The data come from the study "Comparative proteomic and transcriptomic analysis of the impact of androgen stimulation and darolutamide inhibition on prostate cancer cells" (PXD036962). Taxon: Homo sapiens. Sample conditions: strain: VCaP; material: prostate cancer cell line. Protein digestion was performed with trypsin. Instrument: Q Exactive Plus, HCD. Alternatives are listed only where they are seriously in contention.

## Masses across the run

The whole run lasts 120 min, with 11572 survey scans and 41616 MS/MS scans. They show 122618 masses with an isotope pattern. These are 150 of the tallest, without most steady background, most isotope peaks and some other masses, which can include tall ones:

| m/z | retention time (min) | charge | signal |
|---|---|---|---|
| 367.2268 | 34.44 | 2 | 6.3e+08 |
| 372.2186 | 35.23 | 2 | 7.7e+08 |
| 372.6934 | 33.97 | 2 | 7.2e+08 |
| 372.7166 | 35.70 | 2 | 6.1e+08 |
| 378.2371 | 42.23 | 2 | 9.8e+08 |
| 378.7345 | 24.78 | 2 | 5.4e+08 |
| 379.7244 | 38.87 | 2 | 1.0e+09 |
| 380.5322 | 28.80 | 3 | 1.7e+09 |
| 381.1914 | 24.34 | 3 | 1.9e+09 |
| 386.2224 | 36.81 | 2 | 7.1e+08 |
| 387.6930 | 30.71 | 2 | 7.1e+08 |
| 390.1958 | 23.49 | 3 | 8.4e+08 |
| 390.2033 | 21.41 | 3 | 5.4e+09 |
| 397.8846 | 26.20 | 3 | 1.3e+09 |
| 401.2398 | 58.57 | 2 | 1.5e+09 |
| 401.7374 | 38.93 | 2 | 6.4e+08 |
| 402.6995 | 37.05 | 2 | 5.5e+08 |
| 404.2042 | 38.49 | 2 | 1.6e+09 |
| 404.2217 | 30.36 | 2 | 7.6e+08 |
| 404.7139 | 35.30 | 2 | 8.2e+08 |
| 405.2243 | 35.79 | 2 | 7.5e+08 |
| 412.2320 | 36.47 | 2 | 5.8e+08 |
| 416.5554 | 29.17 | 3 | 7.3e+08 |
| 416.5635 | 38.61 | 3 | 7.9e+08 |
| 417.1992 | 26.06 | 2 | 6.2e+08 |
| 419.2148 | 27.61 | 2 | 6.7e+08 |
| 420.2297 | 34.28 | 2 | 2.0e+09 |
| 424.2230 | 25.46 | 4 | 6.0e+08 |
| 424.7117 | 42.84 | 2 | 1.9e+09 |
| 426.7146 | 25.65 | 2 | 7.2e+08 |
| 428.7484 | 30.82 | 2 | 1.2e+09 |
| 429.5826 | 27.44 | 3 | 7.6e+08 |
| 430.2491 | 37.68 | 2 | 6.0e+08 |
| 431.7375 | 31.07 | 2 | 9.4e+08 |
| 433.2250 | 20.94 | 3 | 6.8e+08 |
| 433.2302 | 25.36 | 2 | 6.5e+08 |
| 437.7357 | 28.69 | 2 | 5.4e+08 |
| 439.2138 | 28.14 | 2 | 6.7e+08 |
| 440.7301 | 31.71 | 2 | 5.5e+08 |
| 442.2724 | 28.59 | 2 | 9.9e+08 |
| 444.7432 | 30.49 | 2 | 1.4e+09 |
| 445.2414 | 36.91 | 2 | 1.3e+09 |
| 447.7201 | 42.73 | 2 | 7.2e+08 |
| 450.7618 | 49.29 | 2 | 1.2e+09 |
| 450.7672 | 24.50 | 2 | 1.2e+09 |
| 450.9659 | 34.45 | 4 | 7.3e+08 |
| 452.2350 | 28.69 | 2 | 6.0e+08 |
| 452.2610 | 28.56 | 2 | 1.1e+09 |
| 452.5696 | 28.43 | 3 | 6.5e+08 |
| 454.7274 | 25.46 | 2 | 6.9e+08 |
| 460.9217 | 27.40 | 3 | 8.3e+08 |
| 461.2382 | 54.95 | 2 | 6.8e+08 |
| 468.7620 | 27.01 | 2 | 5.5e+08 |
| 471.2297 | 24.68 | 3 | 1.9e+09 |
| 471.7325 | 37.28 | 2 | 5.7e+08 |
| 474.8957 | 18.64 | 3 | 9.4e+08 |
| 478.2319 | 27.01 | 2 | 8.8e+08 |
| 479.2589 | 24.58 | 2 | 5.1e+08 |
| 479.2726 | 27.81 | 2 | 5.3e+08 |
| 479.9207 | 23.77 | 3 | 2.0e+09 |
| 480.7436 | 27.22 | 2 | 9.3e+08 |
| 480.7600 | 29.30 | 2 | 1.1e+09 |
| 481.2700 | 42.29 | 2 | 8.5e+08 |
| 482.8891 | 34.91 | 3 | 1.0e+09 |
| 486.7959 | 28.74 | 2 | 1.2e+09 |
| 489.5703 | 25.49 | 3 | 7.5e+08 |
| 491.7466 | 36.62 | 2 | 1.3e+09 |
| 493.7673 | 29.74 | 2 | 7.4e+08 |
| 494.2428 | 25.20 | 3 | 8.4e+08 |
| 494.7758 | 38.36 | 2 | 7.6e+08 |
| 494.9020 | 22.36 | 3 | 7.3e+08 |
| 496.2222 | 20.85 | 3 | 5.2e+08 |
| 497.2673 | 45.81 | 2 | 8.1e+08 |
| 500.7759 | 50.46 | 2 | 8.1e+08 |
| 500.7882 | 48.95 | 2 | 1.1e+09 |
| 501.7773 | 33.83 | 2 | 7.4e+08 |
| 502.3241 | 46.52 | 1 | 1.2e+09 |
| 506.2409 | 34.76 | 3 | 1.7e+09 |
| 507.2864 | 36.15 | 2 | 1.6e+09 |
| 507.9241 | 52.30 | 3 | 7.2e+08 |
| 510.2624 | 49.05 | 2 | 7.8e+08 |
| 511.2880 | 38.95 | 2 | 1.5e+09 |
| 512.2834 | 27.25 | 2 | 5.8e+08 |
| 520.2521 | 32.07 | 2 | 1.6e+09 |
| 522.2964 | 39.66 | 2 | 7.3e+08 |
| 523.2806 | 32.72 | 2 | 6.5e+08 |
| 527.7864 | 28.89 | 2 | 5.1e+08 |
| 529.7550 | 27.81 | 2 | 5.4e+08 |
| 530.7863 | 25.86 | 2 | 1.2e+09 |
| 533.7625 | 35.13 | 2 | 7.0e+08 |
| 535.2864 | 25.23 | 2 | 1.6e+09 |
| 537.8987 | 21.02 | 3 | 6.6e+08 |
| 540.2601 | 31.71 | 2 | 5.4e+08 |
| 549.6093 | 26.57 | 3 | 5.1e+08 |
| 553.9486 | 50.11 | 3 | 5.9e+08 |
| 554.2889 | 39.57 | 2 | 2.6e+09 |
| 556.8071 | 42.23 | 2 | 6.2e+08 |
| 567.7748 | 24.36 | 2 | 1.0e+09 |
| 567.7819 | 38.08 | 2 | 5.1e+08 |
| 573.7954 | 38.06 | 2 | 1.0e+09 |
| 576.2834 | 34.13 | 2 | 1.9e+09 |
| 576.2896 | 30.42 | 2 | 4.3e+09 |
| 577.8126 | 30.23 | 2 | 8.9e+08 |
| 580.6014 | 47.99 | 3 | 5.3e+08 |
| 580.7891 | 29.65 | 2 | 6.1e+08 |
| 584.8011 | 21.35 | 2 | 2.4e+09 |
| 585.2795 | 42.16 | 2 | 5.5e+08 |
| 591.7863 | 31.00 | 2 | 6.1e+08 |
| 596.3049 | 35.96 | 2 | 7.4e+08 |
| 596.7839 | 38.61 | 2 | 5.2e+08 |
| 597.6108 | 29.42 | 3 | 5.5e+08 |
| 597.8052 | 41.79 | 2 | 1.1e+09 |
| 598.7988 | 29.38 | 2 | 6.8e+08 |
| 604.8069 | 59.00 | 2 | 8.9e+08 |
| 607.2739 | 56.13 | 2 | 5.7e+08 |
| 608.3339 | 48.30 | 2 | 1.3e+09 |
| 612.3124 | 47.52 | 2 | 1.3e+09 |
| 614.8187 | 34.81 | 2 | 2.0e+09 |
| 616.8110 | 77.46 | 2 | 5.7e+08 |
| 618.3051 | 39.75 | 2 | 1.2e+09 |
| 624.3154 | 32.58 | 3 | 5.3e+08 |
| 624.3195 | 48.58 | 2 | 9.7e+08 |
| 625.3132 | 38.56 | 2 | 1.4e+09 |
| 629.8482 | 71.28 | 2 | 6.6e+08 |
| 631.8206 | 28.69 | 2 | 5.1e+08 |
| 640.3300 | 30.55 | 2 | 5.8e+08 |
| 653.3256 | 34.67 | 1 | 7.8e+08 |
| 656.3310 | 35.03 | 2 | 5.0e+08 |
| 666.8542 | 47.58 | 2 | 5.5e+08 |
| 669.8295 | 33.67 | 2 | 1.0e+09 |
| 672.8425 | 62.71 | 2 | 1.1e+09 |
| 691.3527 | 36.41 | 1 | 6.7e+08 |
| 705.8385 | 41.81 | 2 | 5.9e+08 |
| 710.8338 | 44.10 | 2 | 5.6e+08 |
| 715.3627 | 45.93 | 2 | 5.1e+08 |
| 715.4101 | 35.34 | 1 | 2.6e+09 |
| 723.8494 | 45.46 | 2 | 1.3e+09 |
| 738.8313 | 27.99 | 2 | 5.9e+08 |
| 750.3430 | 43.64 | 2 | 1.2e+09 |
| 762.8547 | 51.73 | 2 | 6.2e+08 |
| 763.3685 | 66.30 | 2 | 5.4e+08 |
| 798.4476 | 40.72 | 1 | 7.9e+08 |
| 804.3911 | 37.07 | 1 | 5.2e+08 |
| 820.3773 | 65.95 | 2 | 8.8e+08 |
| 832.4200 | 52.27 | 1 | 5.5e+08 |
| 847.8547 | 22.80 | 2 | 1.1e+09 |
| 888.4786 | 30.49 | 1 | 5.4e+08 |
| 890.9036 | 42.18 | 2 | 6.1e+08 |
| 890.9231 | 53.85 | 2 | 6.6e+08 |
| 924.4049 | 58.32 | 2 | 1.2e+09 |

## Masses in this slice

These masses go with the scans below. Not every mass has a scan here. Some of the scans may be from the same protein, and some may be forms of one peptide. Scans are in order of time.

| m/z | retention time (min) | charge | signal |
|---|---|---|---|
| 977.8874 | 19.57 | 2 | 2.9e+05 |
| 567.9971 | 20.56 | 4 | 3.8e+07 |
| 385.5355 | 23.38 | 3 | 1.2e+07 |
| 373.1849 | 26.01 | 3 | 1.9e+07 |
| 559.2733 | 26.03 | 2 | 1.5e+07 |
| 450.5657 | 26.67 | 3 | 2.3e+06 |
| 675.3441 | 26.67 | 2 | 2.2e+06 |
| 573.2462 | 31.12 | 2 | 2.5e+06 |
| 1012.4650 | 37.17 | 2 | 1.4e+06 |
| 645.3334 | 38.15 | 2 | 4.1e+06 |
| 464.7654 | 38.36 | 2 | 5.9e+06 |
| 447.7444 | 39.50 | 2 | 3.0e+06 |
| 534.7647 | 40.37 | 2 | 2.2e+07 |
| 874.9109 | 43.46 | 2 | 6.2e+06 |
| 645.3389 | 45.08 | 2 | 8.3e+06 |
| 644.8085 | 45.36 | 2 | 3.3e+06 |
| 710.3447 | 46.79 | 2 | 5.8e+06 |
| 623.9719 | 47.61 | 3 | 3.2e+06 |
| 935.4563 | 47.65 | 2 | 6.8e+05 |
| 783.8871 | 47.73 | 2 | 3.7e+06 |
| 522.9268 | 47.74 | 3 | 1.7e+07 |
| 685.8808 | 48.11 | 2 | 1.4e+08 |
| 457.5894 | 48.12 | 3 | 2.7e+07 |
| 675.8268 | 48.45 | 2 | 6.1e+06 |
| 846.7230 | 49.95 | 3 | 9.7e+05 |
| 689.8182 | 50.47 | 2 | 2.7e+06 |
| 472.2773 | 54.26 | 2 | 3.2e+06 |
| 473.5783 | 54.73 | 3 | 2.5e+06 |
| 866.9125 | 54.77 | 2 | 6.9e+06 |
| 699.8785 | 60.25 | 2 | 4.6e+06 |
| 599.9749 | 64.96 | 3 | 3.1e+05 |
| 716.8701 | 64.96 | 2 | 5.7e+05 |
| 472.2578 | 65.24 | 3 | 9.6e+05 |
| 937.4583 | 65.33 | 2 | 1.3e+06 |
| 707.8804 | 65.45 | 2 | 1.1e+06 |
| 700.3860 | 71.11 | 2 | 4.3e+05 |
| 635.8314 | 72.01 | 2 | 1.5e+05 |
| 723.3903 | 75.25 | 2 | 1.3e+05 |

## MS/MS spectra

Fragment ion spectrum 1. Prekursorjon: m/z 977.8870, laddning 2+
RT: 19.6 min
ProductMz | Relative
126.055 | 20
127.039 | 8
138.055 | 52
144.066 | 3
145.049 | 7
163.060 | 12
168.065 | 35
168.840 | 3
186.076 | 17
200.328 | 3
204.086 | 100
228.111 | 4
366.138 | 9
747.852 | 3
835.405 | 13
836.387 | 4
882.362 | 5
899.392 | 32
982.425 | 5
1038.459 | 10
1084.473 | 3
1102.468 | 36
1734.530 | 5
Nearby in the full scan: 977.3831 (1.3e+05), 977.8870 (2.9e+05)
Proposed sequence: no confident match

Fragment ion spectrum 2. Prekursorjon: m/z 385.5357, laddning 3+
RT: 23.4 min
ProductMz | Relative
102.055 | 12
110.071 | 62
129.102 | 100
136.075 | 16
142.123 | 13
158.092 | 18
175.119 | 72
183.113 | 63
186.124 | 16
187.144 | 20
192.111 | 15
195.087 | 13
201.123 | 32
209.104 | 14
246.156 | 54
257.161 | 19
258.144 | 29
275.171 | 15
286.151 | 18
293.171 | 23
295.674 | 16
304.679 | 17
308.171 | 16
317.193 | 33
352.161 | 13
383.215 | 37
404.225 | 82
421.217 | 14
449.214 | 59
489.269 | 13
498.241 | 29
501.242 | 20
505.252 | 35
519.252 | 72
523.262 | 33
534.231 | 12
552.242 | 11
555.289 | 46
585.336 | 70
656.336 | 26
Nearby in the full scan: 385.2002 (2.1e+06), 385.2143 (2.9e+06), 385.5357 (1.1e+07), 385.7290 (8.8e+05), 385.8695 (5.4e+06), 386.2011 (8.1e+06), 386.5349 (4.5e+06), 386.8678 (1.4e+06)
Proposed sequence: IGHGGTLDSAAR, almost certain
From: Pseudouridylate synthase TRUB1 (TRUB1, Q8WWH5)
Fragment ions: H immonium at 110.071, y1-17 at 158.092, y1 at 175.119, y2 at 246.156, b3 at 308.171, y3 at 317.193, y4 at 404.225, y5-18 at 501.242, b6-18 at 505.252, y5 at 519.252, b6 at 523.262

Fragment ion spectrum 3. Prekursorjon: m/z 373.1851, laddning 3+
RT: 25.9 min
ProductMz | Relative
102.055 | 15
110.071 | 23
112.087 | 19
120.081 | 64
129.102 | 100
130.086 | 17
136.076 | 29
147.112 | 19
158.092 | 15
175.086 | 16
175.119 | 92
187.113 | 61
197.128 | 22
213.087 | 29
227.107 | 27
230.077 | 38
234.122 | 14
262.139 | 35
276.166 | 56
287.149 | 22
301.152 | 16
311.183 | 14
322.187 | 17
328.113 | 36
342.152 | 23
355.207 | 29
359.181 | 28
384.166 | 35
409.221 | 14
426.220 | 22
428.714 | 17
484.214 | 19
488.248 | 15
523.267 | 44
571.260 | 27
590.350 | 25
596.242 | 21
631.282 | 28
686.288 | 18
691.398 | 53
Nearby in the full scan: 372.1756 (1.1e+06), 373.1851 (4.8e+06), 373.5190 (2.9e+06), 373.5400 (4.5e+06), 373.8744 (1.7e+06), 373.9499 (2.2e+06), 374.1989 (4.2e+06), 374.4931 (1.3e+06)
Proposed sequence: NFRPDDPTR, almost certain
From: Dynamin-2 (DNM2, P50570)
Fragment ions: R-17 immonium at 112.087, F immonium at 120.081, y1-17 at 158.092, y1 at 175.119, y3^2 at 187.113, a2 at 234.122, y2 at 276.166, internal PDD at 328.113, y6-17^2 at 342.152, y3-18 at 355.207, y7^2 at 428.714, internal RPDD at 484.214, y4 at 488.248

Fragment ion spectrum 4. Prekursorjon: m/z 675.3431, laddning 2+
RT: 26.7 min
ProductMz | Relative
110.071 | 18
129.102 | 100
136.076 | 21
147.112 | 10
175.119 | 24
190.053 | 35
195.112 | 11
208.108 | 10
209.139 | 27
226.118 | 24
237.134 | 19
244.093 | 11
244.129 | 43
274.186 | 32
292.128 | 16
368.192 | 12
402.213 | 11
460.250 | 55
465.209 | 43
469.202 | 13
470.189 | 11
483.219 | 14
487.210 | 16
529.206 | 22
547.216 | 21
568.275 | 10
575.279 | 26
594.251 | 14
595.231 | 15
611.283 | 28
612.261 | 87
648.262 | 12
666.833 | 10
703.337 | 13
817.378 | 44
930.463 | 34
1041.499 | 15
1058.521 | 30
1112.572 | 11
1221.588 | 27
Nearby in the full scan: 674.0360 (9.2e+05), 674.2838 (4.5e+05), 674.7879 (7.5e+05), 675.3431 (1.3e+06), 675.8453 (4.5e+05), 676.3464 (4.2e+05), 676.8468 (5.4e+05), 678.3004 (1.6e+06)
Proposed sequence: KDAM(ox)ITVDDGIR, highly likely
From: Epidermal growth factor receptor kinase substrate 8 (EPS8, Q12929)
Fragment ions: y1 at 175.119, b2-18 at 226.118, b2 at 244.129, y4 at 460.250, b5 at 575.279, y11^2 at 611.283, parent-17^2 at 666.833, y11 at 1221.588

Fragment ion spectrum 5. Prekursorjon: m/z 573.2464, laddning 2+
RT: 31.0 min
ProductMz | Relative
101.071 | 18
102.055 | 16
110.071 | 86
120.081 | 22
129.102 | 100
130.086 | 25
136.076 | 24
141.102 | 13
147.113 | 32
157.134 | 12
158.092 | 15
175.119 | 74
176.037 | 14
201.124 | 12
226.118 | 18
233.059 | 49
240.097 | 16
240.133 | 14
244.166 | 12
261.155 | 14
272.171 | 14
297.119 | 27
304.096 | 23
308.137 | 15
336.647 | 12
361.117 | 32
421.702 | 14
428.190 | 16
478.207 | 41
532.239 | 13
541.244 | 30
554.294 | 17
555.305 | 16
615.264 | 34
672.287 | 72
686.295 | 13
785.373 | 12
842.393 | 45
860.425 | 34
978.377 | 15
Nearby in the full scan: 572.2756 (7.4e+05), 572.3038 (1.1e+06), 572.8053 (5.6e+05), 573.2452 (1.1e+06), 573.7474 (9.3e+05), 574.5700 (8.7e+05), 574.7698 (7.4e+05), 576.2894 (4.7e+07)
Proposed sequence: (fo)-M(ox)GAGLGHGMDR, highly likely
From: Heterogeneous nuclear ribonucleoprotein M (HNRNPM, P52272)
Fragment ions: H immonium at 110.071, y1-17 at 158.092, y1 at 175.119, b1 at 176.037, b2 at 233.059, b3-64 at 240.097, b4-64 at 297.119, b3 at 304.096, y5^2 at 308.137, y6^2 at 336.647, b4 at 361.117, y8^2 at 421.702, y4 at 478.207, parent-64^2 at 541.244, y5 at 615.264, y6 at 672.287, y7 at 785.373, y8 at 842.393

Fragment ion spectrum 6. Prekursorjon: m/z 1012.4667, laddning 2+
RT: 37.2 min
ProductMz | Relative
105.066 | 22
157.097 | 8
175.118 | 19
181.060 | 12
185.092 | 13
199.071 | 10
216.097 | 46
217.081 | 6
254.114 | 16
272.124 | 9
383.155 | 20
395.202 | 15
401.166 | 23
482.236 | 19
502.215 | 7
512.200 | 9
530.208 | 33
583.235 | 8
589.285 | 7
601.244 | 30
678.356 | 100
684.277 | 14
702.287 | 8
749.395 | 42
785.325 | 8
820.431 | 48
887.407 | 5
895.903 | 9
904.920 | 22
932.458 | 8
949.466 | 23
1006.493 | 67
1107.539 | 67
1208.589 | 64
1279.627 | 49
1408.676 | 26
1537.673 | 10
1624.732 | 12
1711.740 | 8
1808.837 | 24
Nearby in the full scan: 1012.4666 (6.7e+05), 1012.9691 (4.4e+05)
Proposed sequence: SQPSSEEATTGEAAPVSGYR, almost certain
From: PAS domain-containing serine/threonine-protein kinase (PASK, Q96RG2)
Fragment ions: internal PS-28 at 157.097, y1 at 175.118, internal PS at 185.092, b2-17 at 199.071, b2 at 216.097, internal SE at 217.081, internal PSS-18 at 254.114, internal PSS at 272.124, b4-17 at 383.155, y3 at 395.202, internal PSSE at 401.166, y4 at 482.236, internal PSSEE at 530.208, internal PSSEEA at 601.244, y6 at 678.356, y7 at 749.395, y8 at 820.431, y18-18^2 at 895.903, y18^2 at 904.920, y9-17 at 932.458, y9 at 949.466, y10 at 1006.493, y11 at 1107.539, y12 at 1208.589, y13 at 1279.627, y14 at 1408.676, y16 at 1624.732, y18 at 1808.837

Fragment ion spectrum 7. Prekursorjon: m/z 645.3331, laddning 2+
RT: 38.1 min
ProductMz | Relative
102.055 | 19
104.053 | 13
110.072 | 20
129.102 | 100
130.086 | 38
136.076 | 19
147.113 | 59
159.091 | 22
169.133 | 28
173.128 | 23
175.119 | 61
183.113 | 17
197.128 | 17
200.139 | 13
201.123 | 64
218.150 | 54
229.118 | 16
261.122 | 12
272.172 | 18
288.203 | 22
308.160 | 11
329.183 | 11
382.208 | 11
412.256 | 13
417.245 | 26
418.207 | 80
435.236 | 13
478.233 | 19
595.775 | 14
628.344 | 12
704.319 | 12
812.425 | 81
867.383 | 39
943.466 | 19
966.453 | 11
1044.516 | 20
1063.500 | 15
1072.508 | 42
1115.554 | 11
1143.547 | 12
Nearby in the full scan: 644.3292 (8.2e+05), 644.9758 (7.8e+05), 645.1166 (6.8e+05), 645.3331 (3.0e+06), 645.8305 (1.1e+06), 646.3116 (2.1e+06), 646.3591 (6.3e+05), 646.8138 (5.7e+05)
Proposed sequence: LRENLADMEAK, highly likely
From: CAP-Gly domain-containing linker protein 1 (CLIP1, P30622)
Fragment ions: E immonium at 102.055, M immonium at 104.053, y1-18 at 129.102, y1-17 at 130.086, y1 at 147.113, y2-18 at 200.139, y2-17 at 201.123, y2 at 218.150, y3-18 at 329.183, b3-17 at 382.208, y4 at 478.233, b7 at 812.425, b8 at 943.466, a9 at 1044.516, b9 at 1072.508, a10 at 1115.554, b10 at 1143.547

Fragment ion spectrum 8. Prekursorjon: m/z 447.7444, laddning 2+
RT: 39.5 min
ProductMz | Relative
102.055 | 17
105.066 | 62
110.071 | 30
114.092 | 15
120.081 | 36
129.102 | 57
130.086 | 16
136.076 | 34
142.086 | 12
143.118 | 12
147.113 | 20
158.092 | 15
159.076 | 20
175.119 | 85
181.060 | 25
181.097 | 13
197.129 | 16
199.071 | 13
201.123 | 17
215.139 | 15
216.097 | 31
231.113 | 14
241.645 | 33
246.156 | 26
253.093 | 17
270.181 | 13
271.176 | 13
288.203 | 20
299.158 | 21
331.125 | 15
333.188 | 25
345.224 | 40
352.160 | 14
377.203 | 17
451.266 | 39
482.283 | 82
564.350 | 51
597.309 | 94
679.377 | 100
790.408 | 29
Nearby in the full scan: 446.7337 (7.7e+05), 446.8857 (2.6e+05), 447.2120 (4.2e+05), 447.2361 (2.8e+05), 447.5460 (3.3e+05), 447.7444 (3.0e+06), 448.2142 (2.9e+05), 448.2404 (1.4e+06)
Proposed sequence: (fo)-IGVDHVAR, highly likely
From: COP9 signalosome complex subunit 6 (COPS6, Q7L5N1)
Fragment ions: H immonium at 110.071, a1 at 114.092, b1 at 142.086, y1-17 at 158.092, y1 at 175.119, b2-18 at 181.097, y4^2 at 241.645, y2 at 246.156, internal DH at 253.093, a3 at 270.181, y5^2 at 299.158, y3 at 345.224, internal VDH at 352.160, y7^2 at 377.203, y4 at 482.283, y5 at 597.309

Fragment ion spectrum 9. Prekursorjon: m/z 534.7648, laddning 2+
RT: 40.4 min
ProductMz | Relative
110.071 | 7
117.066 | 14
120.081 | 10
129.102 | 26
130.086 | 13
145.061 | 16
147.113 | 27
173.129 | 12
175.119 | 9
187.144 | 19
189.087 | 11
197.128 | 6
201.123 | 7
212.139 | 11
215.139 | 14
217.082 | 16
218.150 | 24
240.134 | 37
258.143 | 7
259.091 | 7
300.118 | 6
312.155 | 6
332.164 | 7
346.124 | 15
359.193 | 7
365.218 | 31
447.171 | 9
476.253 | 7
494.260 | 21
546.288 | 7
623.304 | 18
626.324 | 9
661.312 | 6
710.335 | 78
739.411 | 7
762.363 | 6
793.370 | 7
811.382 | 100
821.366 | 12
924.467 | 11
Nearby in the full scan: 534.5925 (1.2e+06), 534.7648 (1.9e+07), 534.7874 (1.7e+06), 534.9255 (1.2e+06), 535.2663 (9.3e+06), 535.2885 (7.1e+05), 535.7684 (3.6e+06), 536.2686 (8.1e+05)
Proposed sequence: GSLTSEEFAK, almost certain
From: Vacuolar protein-sorting-associated protein 36 (VPS36, Q86VN1)
Fragment ions: a2 at 117.066, F immonium at 120.081, y1-18 at 129.102, y1-17 at 130.086, b2 at 145.061, y1 at 147.113, internal LT-28 at 187.144, internal TS at 189.087, internal LT-18 at 197.128, y2-17 at 201.123, internal LT at 215.139, internal SE at 217.082, y2 at 218.150, b3-18 at 240.134, b3 at 258.143, internal EE at 259.091, y5^2 at 312.155, internal SEE at 346.124, b4 at 359.193, y3 at 365.218, internal TSEE at 447.171, y4-18 at 476.253, y4 at 494.260, y5 at 623.304, y6 at 710.335, y7-18 at 793.370, y7 at 811.382, y8 at 924.467

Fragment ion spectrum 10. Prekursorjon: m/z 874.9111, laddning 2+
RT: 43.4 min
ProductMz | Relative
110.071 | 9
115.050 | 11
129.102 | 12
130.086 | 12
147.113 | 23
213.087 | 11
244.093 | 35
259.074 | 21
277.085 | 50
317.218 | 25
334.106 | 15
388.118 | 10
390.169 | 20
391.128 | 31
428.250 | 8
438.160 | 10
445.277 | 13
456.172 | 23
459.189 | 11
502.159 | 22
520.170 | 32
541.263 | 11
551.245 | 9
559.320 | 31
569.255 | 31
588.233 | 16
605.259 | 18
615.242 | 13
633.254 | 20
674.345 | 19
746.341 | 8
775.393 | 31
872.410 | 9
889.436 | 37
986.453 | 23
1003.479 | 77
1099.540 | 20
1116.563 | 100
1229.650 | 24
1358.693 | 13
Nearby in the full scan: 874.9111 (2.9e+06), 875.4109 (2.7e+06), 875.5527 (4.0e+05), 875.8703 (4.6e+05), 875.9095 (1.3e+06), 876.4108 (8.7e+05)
Proposed sequence: GGEM(ox)EILNNTDNQGIK, almost certain
From: Ras GTPase-activating-like protein IQGAP2 (IQGAP2, Q13576)
Fragment ions: b2 at 115.050, y1-18 at 129.102, y1-17 at 130.086, y1 at 147.113, b3 at 244.093, internal EM(ox)-18 at 259.074, internal EM(ox) at 277.085, y3 at 317.218, internal GEM(ox) at 334.106, internal M(ox)EI at 390.169, b4 at 391.128, y4-17 at 428.250, y4 at 445.277, b5-64 at 456.172, b5-18 at 502.159, b5 at 520.170, y5 at 559.320, b6-64 at 569.255, a6 at 605.259, b6-18 at 615.242, b6 at 633.254, y6 at 674.345, b7 at 746.341, y7 at 775.393, y8-17 at 872.410, y8 at 889.436, y9-17 at 986.453, y9 at 1003.479, y10-17 at 1099.540, y10 at 1116.563, y11 at 1229.650, y12 at 1358.693

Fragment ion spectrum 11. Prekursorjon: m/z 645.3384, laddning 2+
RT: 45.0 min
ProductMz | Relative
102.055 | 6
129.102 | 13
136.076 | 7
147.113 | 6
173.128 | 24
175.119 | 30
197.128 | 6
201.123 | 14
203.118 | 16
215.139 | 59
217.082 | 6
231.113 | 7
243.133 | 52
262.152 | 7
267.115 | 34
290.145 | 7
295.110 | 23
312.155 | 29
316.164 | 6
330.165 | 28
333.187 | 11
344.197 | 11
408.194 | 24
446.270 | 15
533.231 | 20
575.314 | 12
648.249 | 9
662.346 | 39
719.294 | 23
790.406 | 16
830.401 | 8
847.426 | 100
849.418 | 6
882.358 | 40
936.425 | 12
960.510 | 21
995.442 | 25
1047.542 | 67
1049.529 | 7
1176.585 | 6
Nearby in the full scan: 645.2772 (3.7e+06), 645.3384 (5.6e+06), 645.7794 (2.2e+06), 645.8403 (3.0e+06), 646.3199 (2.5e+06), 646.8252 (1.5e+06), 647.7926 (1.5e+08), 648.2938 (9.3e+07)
Proposed sequence: LESLGQSELASR, almost certain
From: Maspardin (SPG21, Q9NZD8)
Fragment ions: E immonium at 102.055, internal SL-28 at 173.128, y1 at 175.119, internal SL at 201.123, a2 at 215.139, internal ES at 217.082, b2 at 243.133, y2 at 262.152, b3-18 at 312.155, y3-17 at 316.164, b3 at 330.165, y3 at 333.187, y4 at 446.270, y5 at 575.314, y6 at 662.346, y7 at 790.406, y8-17 at 830.401, y8 at 847.426, y9 at 960.510, y10 at 1047.542, y11 at 1176.585
Apparently also in the isolation window: M(ox)FLYADNEDR, 2+, precursor 645.28. Ions: y2 at 290.145, b2 at 295.110, b3 at 408.194, y4 at 533.231, y6 at 719.294, y7 at 882.358, y8 at 995.442

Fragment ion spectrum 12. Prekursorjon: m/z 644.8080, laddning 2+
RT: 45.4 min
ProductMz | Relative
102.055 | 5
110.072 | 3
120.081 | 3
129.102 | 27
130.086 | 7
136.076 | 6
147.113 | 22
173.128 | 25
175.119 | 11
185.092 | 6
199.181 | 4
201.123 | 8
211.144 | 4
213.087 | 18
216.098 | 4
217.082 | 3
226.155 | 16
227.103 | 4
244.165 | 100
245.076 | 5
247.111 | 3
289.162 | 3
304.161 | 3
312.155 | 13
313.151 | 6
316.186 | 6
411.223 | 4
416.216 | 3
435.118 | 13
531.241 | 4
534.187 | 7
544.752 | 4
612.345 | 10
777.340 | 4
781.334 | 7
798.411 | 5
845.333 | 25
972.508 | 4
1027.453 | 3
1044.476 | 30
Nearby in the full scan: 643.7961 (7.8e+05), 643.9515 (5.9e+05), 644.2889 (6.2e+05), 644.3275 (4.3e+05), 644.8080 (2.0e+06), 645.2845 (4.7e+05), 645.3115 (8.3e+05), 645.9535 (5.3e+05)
Proposed sequence: SLPDVVM(ox)N(deam)GDPK, almost certain
From: Cysteine desulfurase (NFS1, Q9Y697)
Fragment ions: y1-18 at 129.102, y1-17 at 130.086, y1 at 147.113, a2 at 173.128, internal PD-28 at 185.092, b2 at 201.123, internal LP at 211.144, internal PD at 213.087, y2-18 at 226.155, y2 at 244.165, internal VM(ox) at 247.111, internal PDV at 312.155, internal PDVV at 411.223, y4 at 416.216, internal M(ox)N(deam)GD at 435.118, y5 at 531.241, y10^2 at 544.752, y7 at 777.340

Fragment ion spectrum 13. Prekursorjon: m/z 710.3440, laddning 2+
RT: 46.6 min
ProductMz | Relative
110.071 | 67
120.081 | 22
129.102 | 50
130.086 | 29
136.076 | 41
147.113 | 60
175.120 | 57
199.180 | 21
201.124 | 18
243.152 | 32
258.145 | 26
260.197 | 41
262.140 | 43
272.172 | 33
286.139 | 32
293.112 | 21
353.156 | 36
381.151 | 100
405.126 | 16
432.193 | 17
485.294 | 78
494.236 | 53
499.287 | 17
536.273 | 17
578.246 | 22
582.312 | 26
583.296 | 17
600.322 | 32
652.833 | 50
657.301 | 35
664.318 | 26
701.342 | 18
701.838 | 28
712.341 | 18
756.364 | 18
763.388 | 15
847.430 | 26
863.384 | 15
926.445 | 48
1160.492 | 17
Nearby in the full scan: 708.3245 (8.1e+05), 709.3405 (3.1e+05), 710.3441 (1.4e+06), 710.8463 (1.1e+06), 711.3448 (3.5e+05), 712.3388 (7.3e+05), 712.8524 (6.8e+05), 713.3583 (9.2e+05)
Proposed sequence: (fo)-TNHIYVSSDDIK, highly likely
From: Pre-mRNA-processing-splicing factor 8 (PRPF8, Q6P2Q9)
Fragment ions: H immonium at 110.071, y1-18 at 129.102, y1-17 at 130.086, Y immonium at 136.076, y1 at 147.113, y2 at 260.197, a3 at 353.156, b3 at 381.151, internal SSDD at 405.126, b4 at 494.236, b5 at 657.301, y6 at 664.318, parent-18^2 at 701.342, parent-17^2 at 701.838, b6 at 756.364, y7 at 763.388, y8 at 926.445, b10 at 1160.492

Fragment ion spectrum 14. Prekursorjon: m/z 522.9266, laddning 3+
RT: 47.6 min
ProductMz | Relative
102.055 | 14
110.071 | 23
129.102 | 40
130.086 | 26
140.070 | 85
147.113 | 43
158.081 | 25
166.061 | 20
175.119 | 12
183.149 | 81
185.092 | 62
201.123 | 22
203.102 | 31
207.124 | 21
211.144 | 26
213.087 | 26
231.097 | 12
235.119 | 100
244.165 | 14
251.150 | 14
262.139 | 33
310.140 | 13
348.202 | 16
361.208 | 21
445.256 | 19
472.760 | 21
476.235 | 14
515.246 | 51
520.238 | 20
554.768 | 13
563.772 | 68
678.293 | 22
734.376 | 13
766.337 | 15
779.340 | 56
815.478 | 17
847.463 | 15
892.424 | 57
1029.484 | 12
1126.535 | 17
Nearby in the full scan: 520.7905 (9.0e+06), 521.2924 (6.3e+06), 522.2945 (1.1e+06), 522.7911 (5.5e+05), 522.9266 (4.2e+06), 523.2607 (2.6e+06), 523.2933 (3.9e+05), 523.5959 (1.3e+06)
Proposed sequence: ETPLPHLTSDDVDK, almost certain
From: Transcriptional regulator ERG (ERG, P11308)
Fragment ions: a1 at 102.055, H immonium at 110.071, y1-18 at 129.102, y1-17 at 130.086, y1 at 147.113, internal PL-28 at 183.149, a2 at 203.102, internal PH-28 at 207.124, internal PL at 211.144, b2-18 at 213.087, b2 at 231.097, internal PH at 235.119, internal HL at 251.150, y2 at 262.139, b3-18 at 310.140, internal LPH at 348.202, y3 at 361.208, internal PLPH at 445.256, y4 at 476.235, y9^2 at 515.246, y10-18^2 at 554.768, y10^2 at 563.772, y6 at 678.293, y7 at 779.340, y8 at 892.424, y9 at 1029.484, y10 at 1126.535

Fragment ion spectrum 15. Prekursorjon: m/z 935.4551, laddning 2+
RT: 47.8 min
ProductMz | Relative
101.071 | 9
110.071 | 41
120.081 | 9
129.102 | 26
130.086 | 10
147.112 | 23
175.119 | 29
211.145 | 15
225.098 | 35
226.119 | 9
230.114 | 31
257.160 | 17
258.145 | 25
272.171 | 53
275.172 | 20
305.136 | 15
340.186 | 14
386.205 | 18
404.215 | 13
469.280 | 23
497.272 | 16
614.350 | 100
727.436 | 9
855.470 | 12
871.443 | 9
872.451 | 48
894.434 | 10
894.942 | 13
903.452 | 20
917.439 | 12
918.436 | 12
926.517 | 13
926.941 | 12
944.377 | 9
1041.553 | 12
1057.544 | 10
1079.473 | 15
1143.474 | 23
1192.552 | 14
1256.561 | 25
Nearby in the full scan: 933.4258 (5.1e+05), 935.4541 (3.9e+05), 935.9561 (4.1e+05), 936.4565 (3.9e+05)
Proposed sequence: HSQSM(ox)IEDAQLPLEQK, almost certain
From: Ras GTPase-activating-like protein IQGAP2 (IQGAP2, Q13576)
Fragment ions: Q immonium at 101.071, H immonium at 110.071, y1-18 at 129.102, y1-17 at 130.086, y1 at 147.112, internal LP at 211.145, b2 at 225.098, y2-18 at 257.160, y2-17 at 258.145, y2 at 275.172, internal PLE at 340.186, y3-18 at 386.205, y3 at 404.215, y5 at 614.350, y6 at 727.436, parent-64^2 at 903.452, parent-17^2 at 926.941, b8 at 944.377, y9 at 1041.553, b10-64 at 1079.473, b10 at 1143.474, b11-64 at 1192.552, b11 at 1256.561

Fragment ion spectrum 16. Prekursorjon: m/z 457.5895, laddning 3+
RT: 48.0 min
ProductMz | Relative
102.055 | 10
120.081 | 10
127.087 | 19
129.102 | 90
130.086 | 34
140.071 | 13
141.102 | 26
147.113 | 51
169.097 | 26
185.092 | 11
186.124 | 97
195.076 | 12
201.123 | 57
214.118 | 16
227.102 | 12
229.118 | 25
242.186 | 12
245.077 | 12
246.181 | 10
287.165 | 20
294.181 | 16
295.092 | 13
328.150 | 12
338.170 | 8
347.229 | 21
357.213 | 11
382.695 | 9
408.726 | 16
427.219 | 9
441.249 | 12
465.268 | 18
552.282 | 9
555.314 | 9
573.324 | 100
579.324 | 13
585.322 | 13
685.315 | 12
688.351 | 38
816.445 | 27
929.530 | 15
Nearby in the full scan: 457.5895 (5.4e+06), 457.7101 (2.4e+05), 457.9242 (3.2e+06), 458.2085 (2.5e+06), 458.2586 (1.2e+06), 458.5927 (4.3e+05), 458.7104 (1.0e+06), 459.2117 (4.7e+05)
Proposed sequence: NVDILKDPETVK, almost certain
From: Exportin-1 (XPO1, O14980)
Fragment ions: E immonium at 102.055, y1-18 at 129.102, y1-17 at 130.086, y1 at 147.113, a2 at 186.124, internal TV at 201.123, b2 at 214.118, internal PE at 227.102, internal DI at 229.118, internal LK at 242.186, y2 at 246.181, y5^2 at 287.165, internal PET at 328.150, y3 at 347.229, internal LKD at 357.213, y7^2 at 408.726, internal PETV at 427.219, y8^2 at 465.268, b5 at 555.314, y5 at 573.324, y10^2 at 579.324, y6 at 688.351, y7 at 816.445, y8 at 929.530

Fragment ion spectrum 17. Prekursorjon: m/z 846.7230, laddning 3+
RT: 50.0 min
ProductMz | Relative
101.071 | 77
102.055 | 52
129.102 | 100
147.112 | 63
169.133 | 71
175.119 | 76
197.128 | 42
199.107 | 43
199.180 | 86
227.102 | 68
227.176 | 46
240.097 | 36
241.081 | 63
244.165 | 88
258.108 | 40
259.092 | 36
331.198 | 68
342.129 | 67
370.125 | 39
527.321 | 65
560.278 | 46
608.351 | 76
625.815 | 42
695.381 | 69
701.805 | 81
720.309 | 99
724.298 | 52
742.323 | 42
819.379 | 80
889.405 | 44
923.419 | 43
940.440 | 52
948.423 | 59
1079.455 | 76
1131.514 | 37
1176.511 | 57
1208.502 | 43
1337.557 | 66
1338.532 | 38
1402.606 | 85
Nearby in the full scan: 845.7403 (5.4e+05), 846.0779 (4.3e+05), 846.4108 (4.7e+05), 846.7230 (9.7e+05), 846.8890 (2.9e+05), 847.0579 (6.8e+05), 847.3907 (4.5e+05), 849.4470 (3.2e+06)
Proposed sequence: QKPEEEAGAPVPEDATFSEYSEK, highly likely
From: PR domain zinc finger protein 15 (PRDM15, P57071)
Fragment ions: a1 at 101.071, E immonium at 102.055, y1-18 at 129.102, y1 at 147.112, internal EAG-18 at 240.097, internal EAG at 258.108, internal PED at 342.129, b11-17^2 at 560.278, y12^2 at 701.805, y6 at 742.323, y7 at 889.405, b9-17 at 923.419, b9 at 940.440, y10 at 1176.511, y12 at 1402.606

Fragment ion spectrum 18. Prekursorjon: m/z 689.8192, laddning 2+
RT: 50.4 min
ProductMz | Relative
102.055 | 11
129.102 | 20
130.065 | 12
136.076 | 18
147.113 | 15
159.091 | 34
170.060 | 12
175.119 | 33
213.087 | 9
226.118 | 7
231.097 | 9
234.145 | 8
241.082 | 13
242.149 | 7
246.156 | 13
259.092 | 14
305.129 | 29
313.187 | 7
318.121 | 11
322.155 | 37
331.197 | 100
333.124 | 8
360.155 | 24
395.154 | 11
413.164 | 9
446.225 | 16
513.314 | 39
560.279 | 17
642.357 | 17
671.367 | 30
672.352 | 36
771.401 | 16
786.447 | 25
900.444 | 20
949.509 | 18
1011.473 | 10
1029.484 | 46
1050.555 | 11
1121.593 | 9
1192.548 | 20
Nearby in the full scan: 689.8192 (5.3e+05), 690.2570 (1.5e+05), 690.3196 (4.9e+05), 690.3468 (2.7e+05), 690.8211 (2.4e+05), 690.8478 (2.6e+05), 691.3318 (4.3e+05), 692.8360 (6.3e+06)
Proposed sequence: WYEEEEPQLR, almost certain
From: Nucleoside diphosphate kinase 6 (NME6, O75414)
Fragment ions: E immonium at 102.055, Y immonium at 136.076, W immonium at 159.091, y1 at 175.119, a2 at 322.155, y4 at 513.314, y5 at 642.357, y6 at 771.401, y7 at 900.444, y8-18 at 1011.473, y8 at 1029.484, y9 at 1192.548

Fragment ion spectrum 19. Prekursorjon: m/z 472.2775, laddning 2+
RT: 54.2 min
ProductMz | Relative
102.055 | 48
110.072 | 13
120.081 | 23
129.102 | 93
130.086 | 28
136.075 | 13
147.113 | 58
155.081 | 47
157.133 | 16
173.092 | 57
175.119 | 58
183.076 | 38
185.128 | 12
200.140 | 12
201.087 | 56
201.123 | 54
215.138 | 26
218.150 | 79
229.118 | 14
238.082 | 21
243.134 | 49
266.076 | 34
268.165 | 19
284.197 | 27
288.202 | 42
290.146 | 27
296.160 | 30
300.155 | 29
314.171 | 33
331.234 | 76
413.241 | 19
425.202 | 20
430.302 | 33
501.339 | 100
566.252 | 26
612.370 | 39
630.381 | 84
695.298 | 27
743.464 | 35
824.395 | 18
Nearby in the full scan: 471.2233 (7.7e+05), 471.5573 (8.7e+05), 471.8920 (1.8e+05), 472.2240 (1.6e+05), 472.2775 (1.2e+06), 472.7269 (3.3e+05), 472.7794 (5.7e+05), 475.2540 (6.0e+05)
Proposed sequence: EALEAVLAK, almost certain
From: L-fucose kinase (FCSK, Q8N0W3)
Fragment ions: a1 at 102.055, y1-18 at 129.102, y1-17 at 130.086, y1 at 147.113, internal AL-28 at 157.133, a2 at 173.092, b2-18 at 183.076, internal AL at 185.128, y2-18 at 200.140, b2 at 201.087, y2-17 at 201.123, internal LE-28 at 215.138, y2 at 218.150, internal LE at 243.134, internal AVL at 284.197, b3-18 at 296.160, internal EAV at 300.155, b3 at 314.171, y3 at 331.234, internal LEAV at 413.241, b4-18 at 425.202, y4 at 430.302, y5 at 501.339, y6-18 at 612.370, y6 at 630.381, y7 at 743.464

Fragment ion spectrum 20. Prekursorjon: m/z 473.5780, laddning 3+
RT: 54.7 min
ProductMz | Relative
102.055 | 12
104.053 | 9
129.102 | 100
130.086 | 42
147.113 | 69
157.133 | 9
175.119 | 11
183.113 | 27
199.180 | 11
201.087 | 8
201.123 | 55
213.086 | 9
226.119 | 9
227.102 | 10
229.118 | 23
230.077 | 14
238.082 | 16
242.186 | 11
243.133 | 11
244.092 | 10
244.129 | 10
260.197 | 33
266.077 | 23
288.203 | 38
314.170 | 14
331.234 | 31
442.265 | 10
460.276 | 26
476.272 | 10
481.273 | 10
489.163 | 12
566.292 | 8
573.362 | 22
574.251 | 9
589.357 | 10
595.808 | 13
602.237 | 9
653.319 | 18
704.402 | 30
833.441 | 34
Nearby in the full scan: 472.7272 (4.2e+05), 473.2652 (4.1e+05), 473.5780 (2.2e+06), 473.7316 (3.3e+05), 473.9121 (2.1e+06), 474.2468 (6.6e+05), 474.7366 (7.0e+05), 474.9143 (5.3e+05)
Proposed sequence: LDNDKEMLEALK, almost certain
From: Conserved oligomeric Golgi complex subunit 6 (COG6, Q9Y2V7)
Fragment ions: E immonium at 102.055, M immonium at 104.053, y1-18 at 129.102, y1-17 at 130.086, y1 at 147.113, internal EA at 201.087, a2 at 201.123, b2 at 229.118, internal DN at 230.077, y2-18 at 242.186, internal LE at 243.133, internal DK at 244.129, y2 at 260.197, internal LEA at 314.170, y3 at 331.234, y4-18 at 442.265, y4 at 460.276, y8^2 at 481.273, y5 at 573.362, y10^2 at 595.808, y11^2 at 653.319, y6 at 704.402, y7 at 833.441

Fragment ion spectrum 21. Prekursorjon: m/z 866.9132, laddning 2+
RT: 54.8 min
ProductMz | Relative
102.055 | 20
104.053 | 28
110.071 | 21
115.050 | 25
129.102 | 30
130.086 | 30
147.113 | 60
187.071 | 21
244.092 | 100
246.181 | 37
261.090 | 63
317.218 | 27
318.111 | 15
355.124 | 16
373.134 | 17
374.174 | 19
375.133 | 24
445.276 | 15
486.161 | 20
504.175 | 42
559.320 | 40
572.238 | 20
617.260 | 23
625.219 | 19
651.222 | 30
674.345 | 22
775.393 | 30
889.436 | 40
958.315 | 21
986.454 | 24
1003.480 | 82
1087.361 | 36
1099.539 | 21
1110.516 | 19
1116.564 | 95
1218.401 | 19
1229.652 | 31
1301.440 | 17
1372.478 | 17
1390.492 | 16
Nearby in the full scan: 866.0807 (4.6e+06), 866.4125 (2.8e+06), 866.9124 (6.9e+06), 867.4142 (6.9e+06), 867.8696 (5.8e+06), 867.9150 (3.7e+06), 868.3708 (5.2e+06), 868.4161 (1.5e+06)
Compared with scan 10, this peptide measures about 16.00 Da lighter. Recurring here: scan 10's y4, y5, y6, y7, y8, y9, y10 and y11. Moved by the same mass: that scan's b4 to 375.133, b5 to 504.175, b6 to 617.260.
Proposed sequence: GGEMEILNNTDNQGIK, almost certain
From: Ras GTPase-activating-like protein IQGAP2 (IQGAP2, Q13576)
Fragment ions: E immonium at 102.055, M immonium at 104.053, b2 at 115.050, y1-18 at 129.102, y1-17 at 130.086, y1 at 147.113, internal GE at 187.071, b3 at 244.092, internal EM at 261.090, y3 at 317.218, internal GEM at 318.111, internal MEI at 374.174, b4 at 375.133, y4 at 445.276, b5-18 at 486.161, b5 at 504.175, y5 at 559.320, b6 at 617.260, y6 at 674.345, y7 at 775.393, y8 at 889.436, y9-17 at 986.454, y9 at 1003.480, y10-17 at 1099.539, y10 at 1116.564, y11 at 1229.652

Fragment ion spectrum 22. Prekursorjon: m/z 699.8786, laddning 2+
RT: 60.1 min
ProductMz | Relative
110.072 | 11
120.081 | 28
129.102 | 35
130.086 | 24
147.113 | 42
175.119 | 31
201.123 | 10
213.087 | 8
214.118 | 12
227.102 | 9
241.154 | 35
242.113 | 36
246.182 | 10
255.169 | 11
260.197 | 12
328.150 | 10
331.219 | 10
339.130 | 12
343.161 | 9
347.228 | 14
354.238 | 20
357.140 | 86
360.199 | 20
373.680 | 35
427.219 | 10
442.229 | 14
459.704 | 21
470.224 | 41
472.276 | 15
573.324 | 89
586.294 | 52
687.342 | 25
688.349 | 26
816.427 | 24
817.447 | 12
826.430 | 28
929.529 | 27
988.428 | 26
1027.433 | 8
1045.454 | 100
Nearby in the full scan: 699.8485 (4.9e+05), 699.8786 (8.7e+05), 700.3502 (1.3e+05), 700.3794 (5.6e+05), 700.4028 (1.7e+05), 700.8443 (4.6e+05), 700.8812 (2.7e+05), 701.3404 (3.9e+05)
Compared with scan 16, this peptide measures about 28.00 Da heavier. The peaks in common include that scan's y1, y2, y3, y5, y6 and y8. Shifted by that mass: that scan's b2 to 242.113.
Proposed sequence: (fo)-NVDILKDPETVK, highly likely
From: Exportin-1 (XPO1, O14980)
Fragment ions: y1-18 at 129.102, y1-17 at 130.086, y1 at 147.113, internal TV at 201.123, internal DP at 213.087, a2 at 214.118, internal PE at 227.102, b2 at 242.113, y2 at 246.182, internal PET at 328.150, b3-18 at 339.130, y3 at 347.228, b3 at 357.140, internal PETV at 427.219, a4 at 442.229, b4 at 470.224, y5 at 573.324, y6 at 688.349, b7 at 826.430, y8 at 929.529

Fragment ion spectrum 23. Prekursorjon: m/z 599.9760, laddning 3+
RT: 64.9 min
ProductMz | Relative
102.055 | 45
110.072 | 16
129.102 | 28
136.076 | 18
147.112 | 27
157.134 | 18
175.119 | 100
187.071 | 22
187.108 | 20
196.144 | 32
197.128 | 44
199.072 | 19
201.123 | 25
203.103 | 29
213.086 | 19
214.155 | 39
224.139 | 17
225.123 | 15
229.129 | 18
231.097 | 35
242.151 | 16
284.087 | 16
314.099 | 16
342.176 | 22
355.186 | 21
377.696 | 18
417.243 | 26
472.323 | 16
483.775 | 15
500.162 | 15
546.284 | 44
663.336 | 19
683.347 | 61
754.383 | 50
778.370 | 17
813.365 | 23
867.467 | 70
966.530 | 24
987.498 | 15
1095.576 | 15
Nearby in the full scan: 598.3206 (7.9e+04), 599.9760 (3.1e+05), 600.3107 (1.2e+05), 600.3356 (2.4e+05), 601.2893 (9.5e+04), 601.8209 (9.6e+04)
Proposed sequence: QLTEETEVLAHEIER isolated at M+1, almost certain
From: E3 ubiquitin-protein ligase TRIM35 (TRIM35, Q9UPQ4)
Fragment ions: E immonium at 102.055, H immonium at 110.072, y1 at 175.119, internal TE-28 at 203.103, internal TE-18 at 213.086, a2 at 214.155, b2-18 at 224.139, b2-17 at 225.123, internal TE at 231.097, b2 at 242.151, y5^2 at 342.176, y6^2 at 377.696, y3 at 417.243, y8^2 at 483.775, y4 at 546.284, y11^2 at 663.336, y5 at 683.347, y6 at 754.383, b7-18 at 813.365, y7 at 867.467, y8 at 966.530, y9 at 1095.576

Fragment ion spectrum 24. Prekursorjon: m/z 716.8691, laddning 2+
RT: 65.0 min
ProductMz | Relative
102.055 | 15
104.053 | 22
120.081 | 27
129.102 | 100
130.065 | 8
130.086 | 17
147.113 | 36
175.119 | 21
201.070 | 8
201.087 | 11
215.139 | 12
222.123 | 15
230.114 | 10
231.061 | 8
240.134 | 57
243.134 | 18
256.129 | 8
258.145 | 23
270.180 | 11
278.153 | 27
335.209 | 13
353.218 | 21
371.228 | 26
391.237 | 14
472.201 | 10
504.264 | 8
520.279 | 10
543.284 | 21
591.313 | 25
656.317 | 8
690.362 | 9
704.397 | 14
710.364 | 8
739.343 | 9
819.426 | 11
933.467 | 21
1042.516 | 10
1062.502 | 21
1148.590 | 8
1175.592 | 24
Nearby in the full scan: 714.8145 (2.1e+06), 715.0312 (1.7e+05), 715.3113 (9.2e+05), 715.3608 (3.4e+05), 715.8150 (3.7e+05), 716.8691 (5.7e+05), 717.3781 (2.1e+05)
Proposed sequence: EKLENDIAEIMK, almost certain
From: CAP-Gly domain-containing linker protein 1 (CLIP1, P30622)
Fragment ions: a1 at 102.055, M immonium at 104.053, y1-18 at 129.102, y1-17 at 130.086, y1 at 147.113, internal AE at 201.087, internal LE-28 at 215.139, b2-18 at 240.134, internal LE at 243.134, b2 at 258.145, y2 at 278.153, b3-18 at 353.218, b3 at 371.228, y3 at 391.237, internal LEND at 472.201, y4 at 520.279, y5 at 591.313, y6 at 704.397, y7 at 819.426, y8 at 933.467, y9 at 1062.502, y10 at 1175.592

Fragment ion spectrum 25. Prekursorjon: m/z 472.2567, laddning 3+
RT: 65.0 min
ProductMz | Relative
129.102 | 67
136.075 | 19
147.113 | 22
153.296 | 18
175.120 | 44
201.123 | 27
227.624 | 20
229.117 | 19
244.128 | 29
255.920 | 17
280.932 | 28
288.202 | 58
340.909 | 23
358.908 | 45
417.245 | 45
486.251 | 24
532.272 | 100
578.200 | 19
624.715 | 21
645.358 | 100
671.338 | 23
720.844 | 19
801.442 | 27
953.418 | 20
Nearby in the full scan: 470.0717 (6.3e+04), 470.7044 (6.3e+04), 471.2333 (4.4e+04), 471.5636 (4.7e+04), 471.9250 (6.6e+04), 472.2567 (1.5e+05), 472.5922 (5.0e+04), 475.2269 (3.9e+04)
Proposed sequence: KDEIQGVIDEIR, almost certain
From: DNA mismatch repair protein Msh3 (MSH3, P20585)
Fragment ions: y1 at 175.120, internal ID-28 at 201.123, internal ID at 229.117, b2 at 244.128, y2 at 288.202, y3 at 417.245, b4 at 486.251, y4 at 532.272, y5 at 645.358, b6 at 671.338, y7 at 801.442

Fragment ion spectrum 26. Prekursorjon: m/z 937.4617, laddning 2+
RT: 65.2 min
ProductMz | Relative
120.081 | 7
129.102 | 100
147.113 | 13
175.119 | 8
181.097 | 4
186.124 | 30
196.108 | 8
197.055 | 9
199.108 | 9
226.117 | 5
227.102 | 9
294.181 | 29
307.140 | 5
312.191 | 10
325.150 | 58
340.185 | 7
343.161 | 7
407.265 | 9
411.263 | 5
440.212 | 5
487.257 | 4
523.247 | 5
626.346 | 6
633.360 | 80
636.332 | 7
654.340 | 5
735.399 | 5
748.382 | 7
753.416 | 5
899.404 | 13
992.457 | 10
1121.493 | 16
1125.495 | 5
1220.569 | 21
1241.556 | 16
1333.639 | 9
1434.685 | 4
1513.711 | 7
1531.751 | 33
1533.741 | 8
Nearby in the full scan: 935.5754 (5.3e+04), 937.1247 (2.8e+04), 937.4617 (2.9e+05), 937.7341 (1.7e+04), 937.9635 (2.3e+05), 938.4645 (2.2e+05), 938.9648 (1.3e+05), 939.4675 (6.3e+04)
Proposed sequence: (fo)-EGKPTIVEEDDPELFK, more likely than not
From: DnaJ homolog subfamily C member 8 (DNAJC8, O75937), if the peptide is right
Fragment ions: F immonium at 120.081, y1-18 at 129.102, y1 at 147.113, internal PT-18 at 181.097, internal GK at 186.124, b2-18 at 197.055, internal PT at 199.108, internal PE at 227.102, y2 at 294.181, internal PTI at 312.191, b3-18 at 325.150, internal PEL at 340.185, b3 at 343.161, y3 at 407.265, b4 at 440.212, internal PELF at 487.257, b5-18 at 523.247, a6 at 626.346, y5 at 633.360, b6-18 at 636.332, b6 at 654.340, b7-18 at 735.399, y6 at 748.382, b7 at 753.416, y8 at 992.457, y9 at 1121.493, y10 at 1220.569, b11 at 1241.556, y11 at 1333.639, y12 at 1434.685, y13 at 1531.751

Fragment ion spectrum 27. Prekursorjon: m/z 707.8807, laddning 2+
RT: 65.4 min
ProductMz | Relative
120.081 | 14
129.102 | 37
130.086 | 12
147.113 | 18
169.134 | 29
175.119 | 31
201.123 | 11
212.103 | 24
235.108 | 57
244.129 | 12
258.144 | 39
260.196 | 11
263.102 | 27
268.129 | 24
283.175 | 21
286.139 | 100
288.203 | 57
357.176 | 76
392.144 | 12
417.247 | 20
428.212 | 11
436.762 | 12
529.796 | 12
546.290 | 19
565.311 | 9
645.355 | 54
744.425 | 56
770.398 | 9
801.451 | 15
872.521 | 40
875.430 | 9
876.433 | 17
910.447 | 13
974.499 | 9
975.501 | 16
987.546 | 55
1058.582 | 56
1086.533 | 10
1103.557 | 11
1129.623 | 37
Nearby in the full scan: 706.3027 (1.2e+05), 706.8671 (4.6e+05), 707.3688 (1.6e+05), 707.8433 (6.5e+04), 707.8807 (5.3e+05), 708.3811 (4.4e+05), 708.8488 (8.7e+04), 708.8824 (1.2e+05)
Same neutral mass as scan 25, in a different charge state and at about the same time. Shared peaks include that scan's b2, y1, y2, y3, y5 and y7.
Proposed sequence: KDEIQGVIDEIR, almost certain
From: DNA mismatch repair protein Msh3 (MSH3, P20585)
Fragment ions: y1 at 175.119, b2 at 244.129, y2 at 288.203, y3 at 417.247, internal EIQG at 428.212, y5 at 645.355, y6 at 744.425, b7 at 770.398, y7 at 801.451

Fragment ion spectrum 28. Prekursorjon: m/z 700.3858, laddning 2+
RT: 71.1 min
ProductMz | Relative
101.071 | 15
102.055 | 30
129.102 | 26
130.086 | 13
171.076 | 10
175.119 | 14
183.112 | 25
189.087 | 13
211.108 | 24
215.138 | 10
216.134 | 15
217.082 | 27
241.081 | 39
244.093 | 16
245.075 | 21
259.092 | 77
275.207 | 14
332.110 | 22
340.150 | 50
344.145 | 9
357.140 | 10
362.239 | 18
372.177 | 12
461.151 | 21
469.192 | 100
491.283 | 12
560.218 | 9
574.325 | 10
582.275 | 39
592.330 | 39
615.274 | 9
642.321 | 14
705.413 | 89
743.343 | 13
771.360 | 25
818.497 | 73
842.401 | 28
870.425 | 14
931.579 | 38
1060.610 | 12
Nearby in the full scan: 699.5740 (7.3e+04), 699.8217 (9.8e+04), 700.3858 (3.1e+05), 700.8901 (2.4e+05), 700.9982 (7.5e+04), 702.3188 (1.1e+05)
Proposed sequence: E(-h2o)VEELILTESKK, about even; or EVE(-h2o)ELILTESKK, less likely
Same sequence; the site is what is uncertain.
From: Apoptosis inhibitor 5 (API5, Q9BZZ5)
Fragment ions under the best match: E immonium at 102.055, y1-18 at 129.102, y1-17 at 130.086, a2 at 183.112, internal ES-28 at 189.087, b2 at 211.108, internal LT at 215.138, internal SK at 216.134, internal ES at 217.082, internal EE-18 at 241.081, internal EE at 259.092, y2 at 275.207, b3 at 340.150, y3 at 362.239, internal EEL at 372.177, b4 at 469.192, y4 at 491.283, b5 at 582.275, y5 at 592.330, y6 at 705.413, y7 at 818.497, y8 at 931.579

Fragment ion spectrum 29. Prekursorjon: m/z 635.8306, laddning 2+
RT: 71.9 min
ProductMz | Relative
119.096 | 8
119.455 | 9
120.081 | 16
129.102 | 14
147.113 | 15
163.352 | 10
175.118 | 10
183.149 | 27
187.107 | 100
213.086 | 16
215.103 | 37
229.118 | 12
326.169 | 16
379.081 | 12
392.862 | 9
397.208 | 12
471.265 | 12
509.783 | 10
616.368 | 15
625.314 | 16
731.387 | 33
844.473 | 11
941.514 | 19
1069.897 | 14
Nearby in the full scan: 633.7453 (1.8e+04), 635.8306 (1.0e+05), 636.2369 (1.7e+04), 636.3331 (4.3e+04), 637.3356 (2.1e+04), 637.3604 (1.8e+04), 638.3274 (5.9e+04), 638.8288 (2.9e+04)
Proposed sequence: DVDPIDALDVAK, almost certain
From: Zinc finger protein 74 (ZNF74, Q16587)
Fragment ions: y1-18 at 129.102, y1 at 147.113, a2 at 187.107, internal DP at 213.086, b2 at 215.103, internal ID at 229.118, internal DPI at 326.169, internal PIDA at 397.208, y9^2 at 471.265, y6 at 616.368, internal PIDALD at 625.314, y7 at 731.387, y8 at 844.473, y9 at 941.514

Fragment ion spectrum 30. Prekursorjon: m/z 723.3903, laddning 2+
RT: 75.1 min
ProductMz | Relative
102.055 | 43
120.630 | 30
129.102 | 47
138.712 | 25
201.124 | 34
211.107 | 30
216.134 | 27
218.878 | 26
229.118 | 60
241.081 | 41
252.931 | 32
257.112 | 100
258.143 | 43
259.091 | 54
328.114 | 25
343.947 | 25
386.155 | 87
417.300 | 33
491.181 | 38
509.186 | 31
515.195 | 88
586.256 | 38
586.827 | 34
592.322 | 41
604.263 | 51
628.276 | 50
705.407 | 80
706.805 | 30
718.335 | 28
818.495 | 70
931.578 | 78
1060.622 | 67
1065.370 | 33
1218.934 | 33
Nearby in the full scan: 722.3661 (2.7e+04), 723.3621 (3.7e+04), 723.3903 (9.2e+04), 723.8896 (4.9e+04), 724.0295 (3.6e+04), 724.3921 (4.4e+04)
Proposed sequence: (fo)-EVEELILTESKK, highly likely
From: Apoptosis inhibitor 5 (API5, Q9BZZ5)
Fragment ions: E immonium at 102.055, y1-18 at 129.102, internal SK at 216.134, a2 at 229.118, internal EE-18 at 241.081, b2 at 257.112, internal EE at 259.091, b3 at 386.155, b4 at 515.195, y10-17^2 at 586.827, y5 at 592.322, b5 at 628.276, y6 at 705.407, y7 at 818.495, y8 at 931.578, y9 at 1060.622

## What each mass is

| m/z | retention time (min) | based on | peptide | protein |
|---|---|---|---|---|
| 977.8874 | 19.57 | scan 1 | unknown | - |
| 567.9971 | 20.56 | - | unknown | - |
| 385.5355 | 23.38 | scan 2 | IGHGGTLDSAAR | TRUB1 |
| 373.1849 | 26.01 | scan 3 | NFRPDDPTR | DNM2 |
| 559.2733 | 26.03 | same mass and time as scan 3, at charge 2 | NFRPDDPTR | DNM2 |
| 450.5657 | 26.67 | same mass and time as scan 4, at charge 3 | KDAM(ox)ITVDDGIR | EPS8 |
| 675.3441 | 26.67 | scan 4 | KDAM(ox)ITVDDGIR | EPS8 |
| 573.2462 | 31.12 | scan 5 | (fo)-M(ox)GAGLGHGMDR | HNRNPM |
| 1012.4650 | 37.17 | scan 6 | SQPSSEEATTGEAAPVSGYR | PASK |
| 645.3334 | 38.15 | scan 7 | LRENLADMEAK | CLIP1 |
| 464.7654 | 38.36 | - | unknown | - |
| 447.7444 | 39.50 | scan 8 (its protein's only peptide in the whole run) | (fo)-IGVDHVAR | COPS6 (rests on one peptide) |
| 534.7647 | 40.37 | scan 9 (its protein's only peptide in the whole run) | GSLTSEEFAK | VPS36 (rests on one peptide) |
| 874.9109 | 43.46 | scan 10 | GGEM(ox)EILNNTDNQGIK | IQGAP2 |
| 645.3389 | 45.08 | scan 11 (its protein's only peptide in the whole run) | LESLGQSELASR | SPG21 (rests on one peptide) |
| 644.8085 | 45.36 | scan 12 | SLPDVVM(ox)N(deam)GDPK | NFS1 |
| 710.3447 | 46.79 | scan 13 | (fo)-TNHIYVSSDDIK | PRPF8 |
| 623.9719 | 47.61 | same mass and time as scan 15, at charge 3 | HSQSM(ox)IEDAQLPLEQK | IQGAP2 |
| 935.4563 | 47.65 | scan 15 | HSQSM(ox)IEDAQLPLEQK | IQGAP2 |
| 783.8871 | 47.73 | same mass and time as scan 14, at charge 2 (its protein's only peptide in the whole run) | ETPLPHLTSDDVDK | ERG (rests on one peptide) |
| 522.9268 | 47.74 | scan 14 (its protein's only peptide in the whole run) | ETPLPHLTSDDVDK | ERG (rests on one peptide) |
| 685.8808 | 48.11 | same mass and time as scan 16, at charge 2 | NVDILKDPETVK | XPO1 |
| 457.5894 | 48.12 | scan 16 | NVDILKDPETVK | XPO1 |
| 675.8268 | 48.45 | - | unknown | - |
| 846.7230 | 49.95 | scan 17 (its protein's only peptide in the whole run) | QKPEEEAGAPVPEDATFSEYSEK | PRDM15 (rests on one peptide) |
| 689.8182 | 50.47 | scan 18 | WYEEEEPQLR | NME6 |
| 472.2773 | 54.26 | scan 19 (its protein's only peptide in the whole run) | EALEAVLAK | FCSK (rests on one peptide) |
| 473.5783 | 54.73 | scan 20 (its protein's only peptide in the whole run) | LDNDKEMLEALK | COG6 (rests on one peptide) |
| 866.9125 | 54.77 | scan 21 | GGEMEILNNTDNQGIK | IQGAP2 |
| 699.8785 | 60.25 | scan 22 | (fo)-NVDILKDPETVK | XPO1 |
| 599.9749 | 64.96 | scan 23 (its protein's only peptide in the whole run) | QLTEETEVLAHEIER isolated at M+1 | TRIM35 (rests on one peptide) |
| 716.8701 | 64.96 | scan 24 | EKLENDIAEIMK | CLIP1 |
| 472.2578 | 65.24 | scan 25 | KDEIQGVIDEIR | MSH3 |
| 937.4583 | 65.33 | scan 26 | (fo)-EGKPTIVEEDDPELFK (uncertain) | DNAJC8, if the peptide is right |
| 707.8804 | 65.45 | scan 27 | KDEIQGVIDEIR | MSH3 |
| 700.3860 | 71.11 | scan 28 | E(-h2o)VEELILTESKK (site uncertain) | API5 |
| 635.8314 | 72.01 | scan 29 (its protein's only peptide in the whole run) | DVDPIDALDVAK | ZNF74 (rests on one peptide) |
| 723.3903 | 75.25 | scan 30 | (fo)-EVEELILTESKK | API5 |

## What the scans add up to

- Scans 7 and 24: 2 peptides of CAP-Gly domain-containing linker protein 1 (CLIP1, P30622). These scans cover residues 898-908 and 924-935 of its 1438 residues.
- Scans 10, 15 and 21: 2 peptides of Ras GTPase-activating-like protein IQGAP2 (IQGAP2, Q13576). These scans cover residues 857-872 and 1355-1370 of its 1575 residues.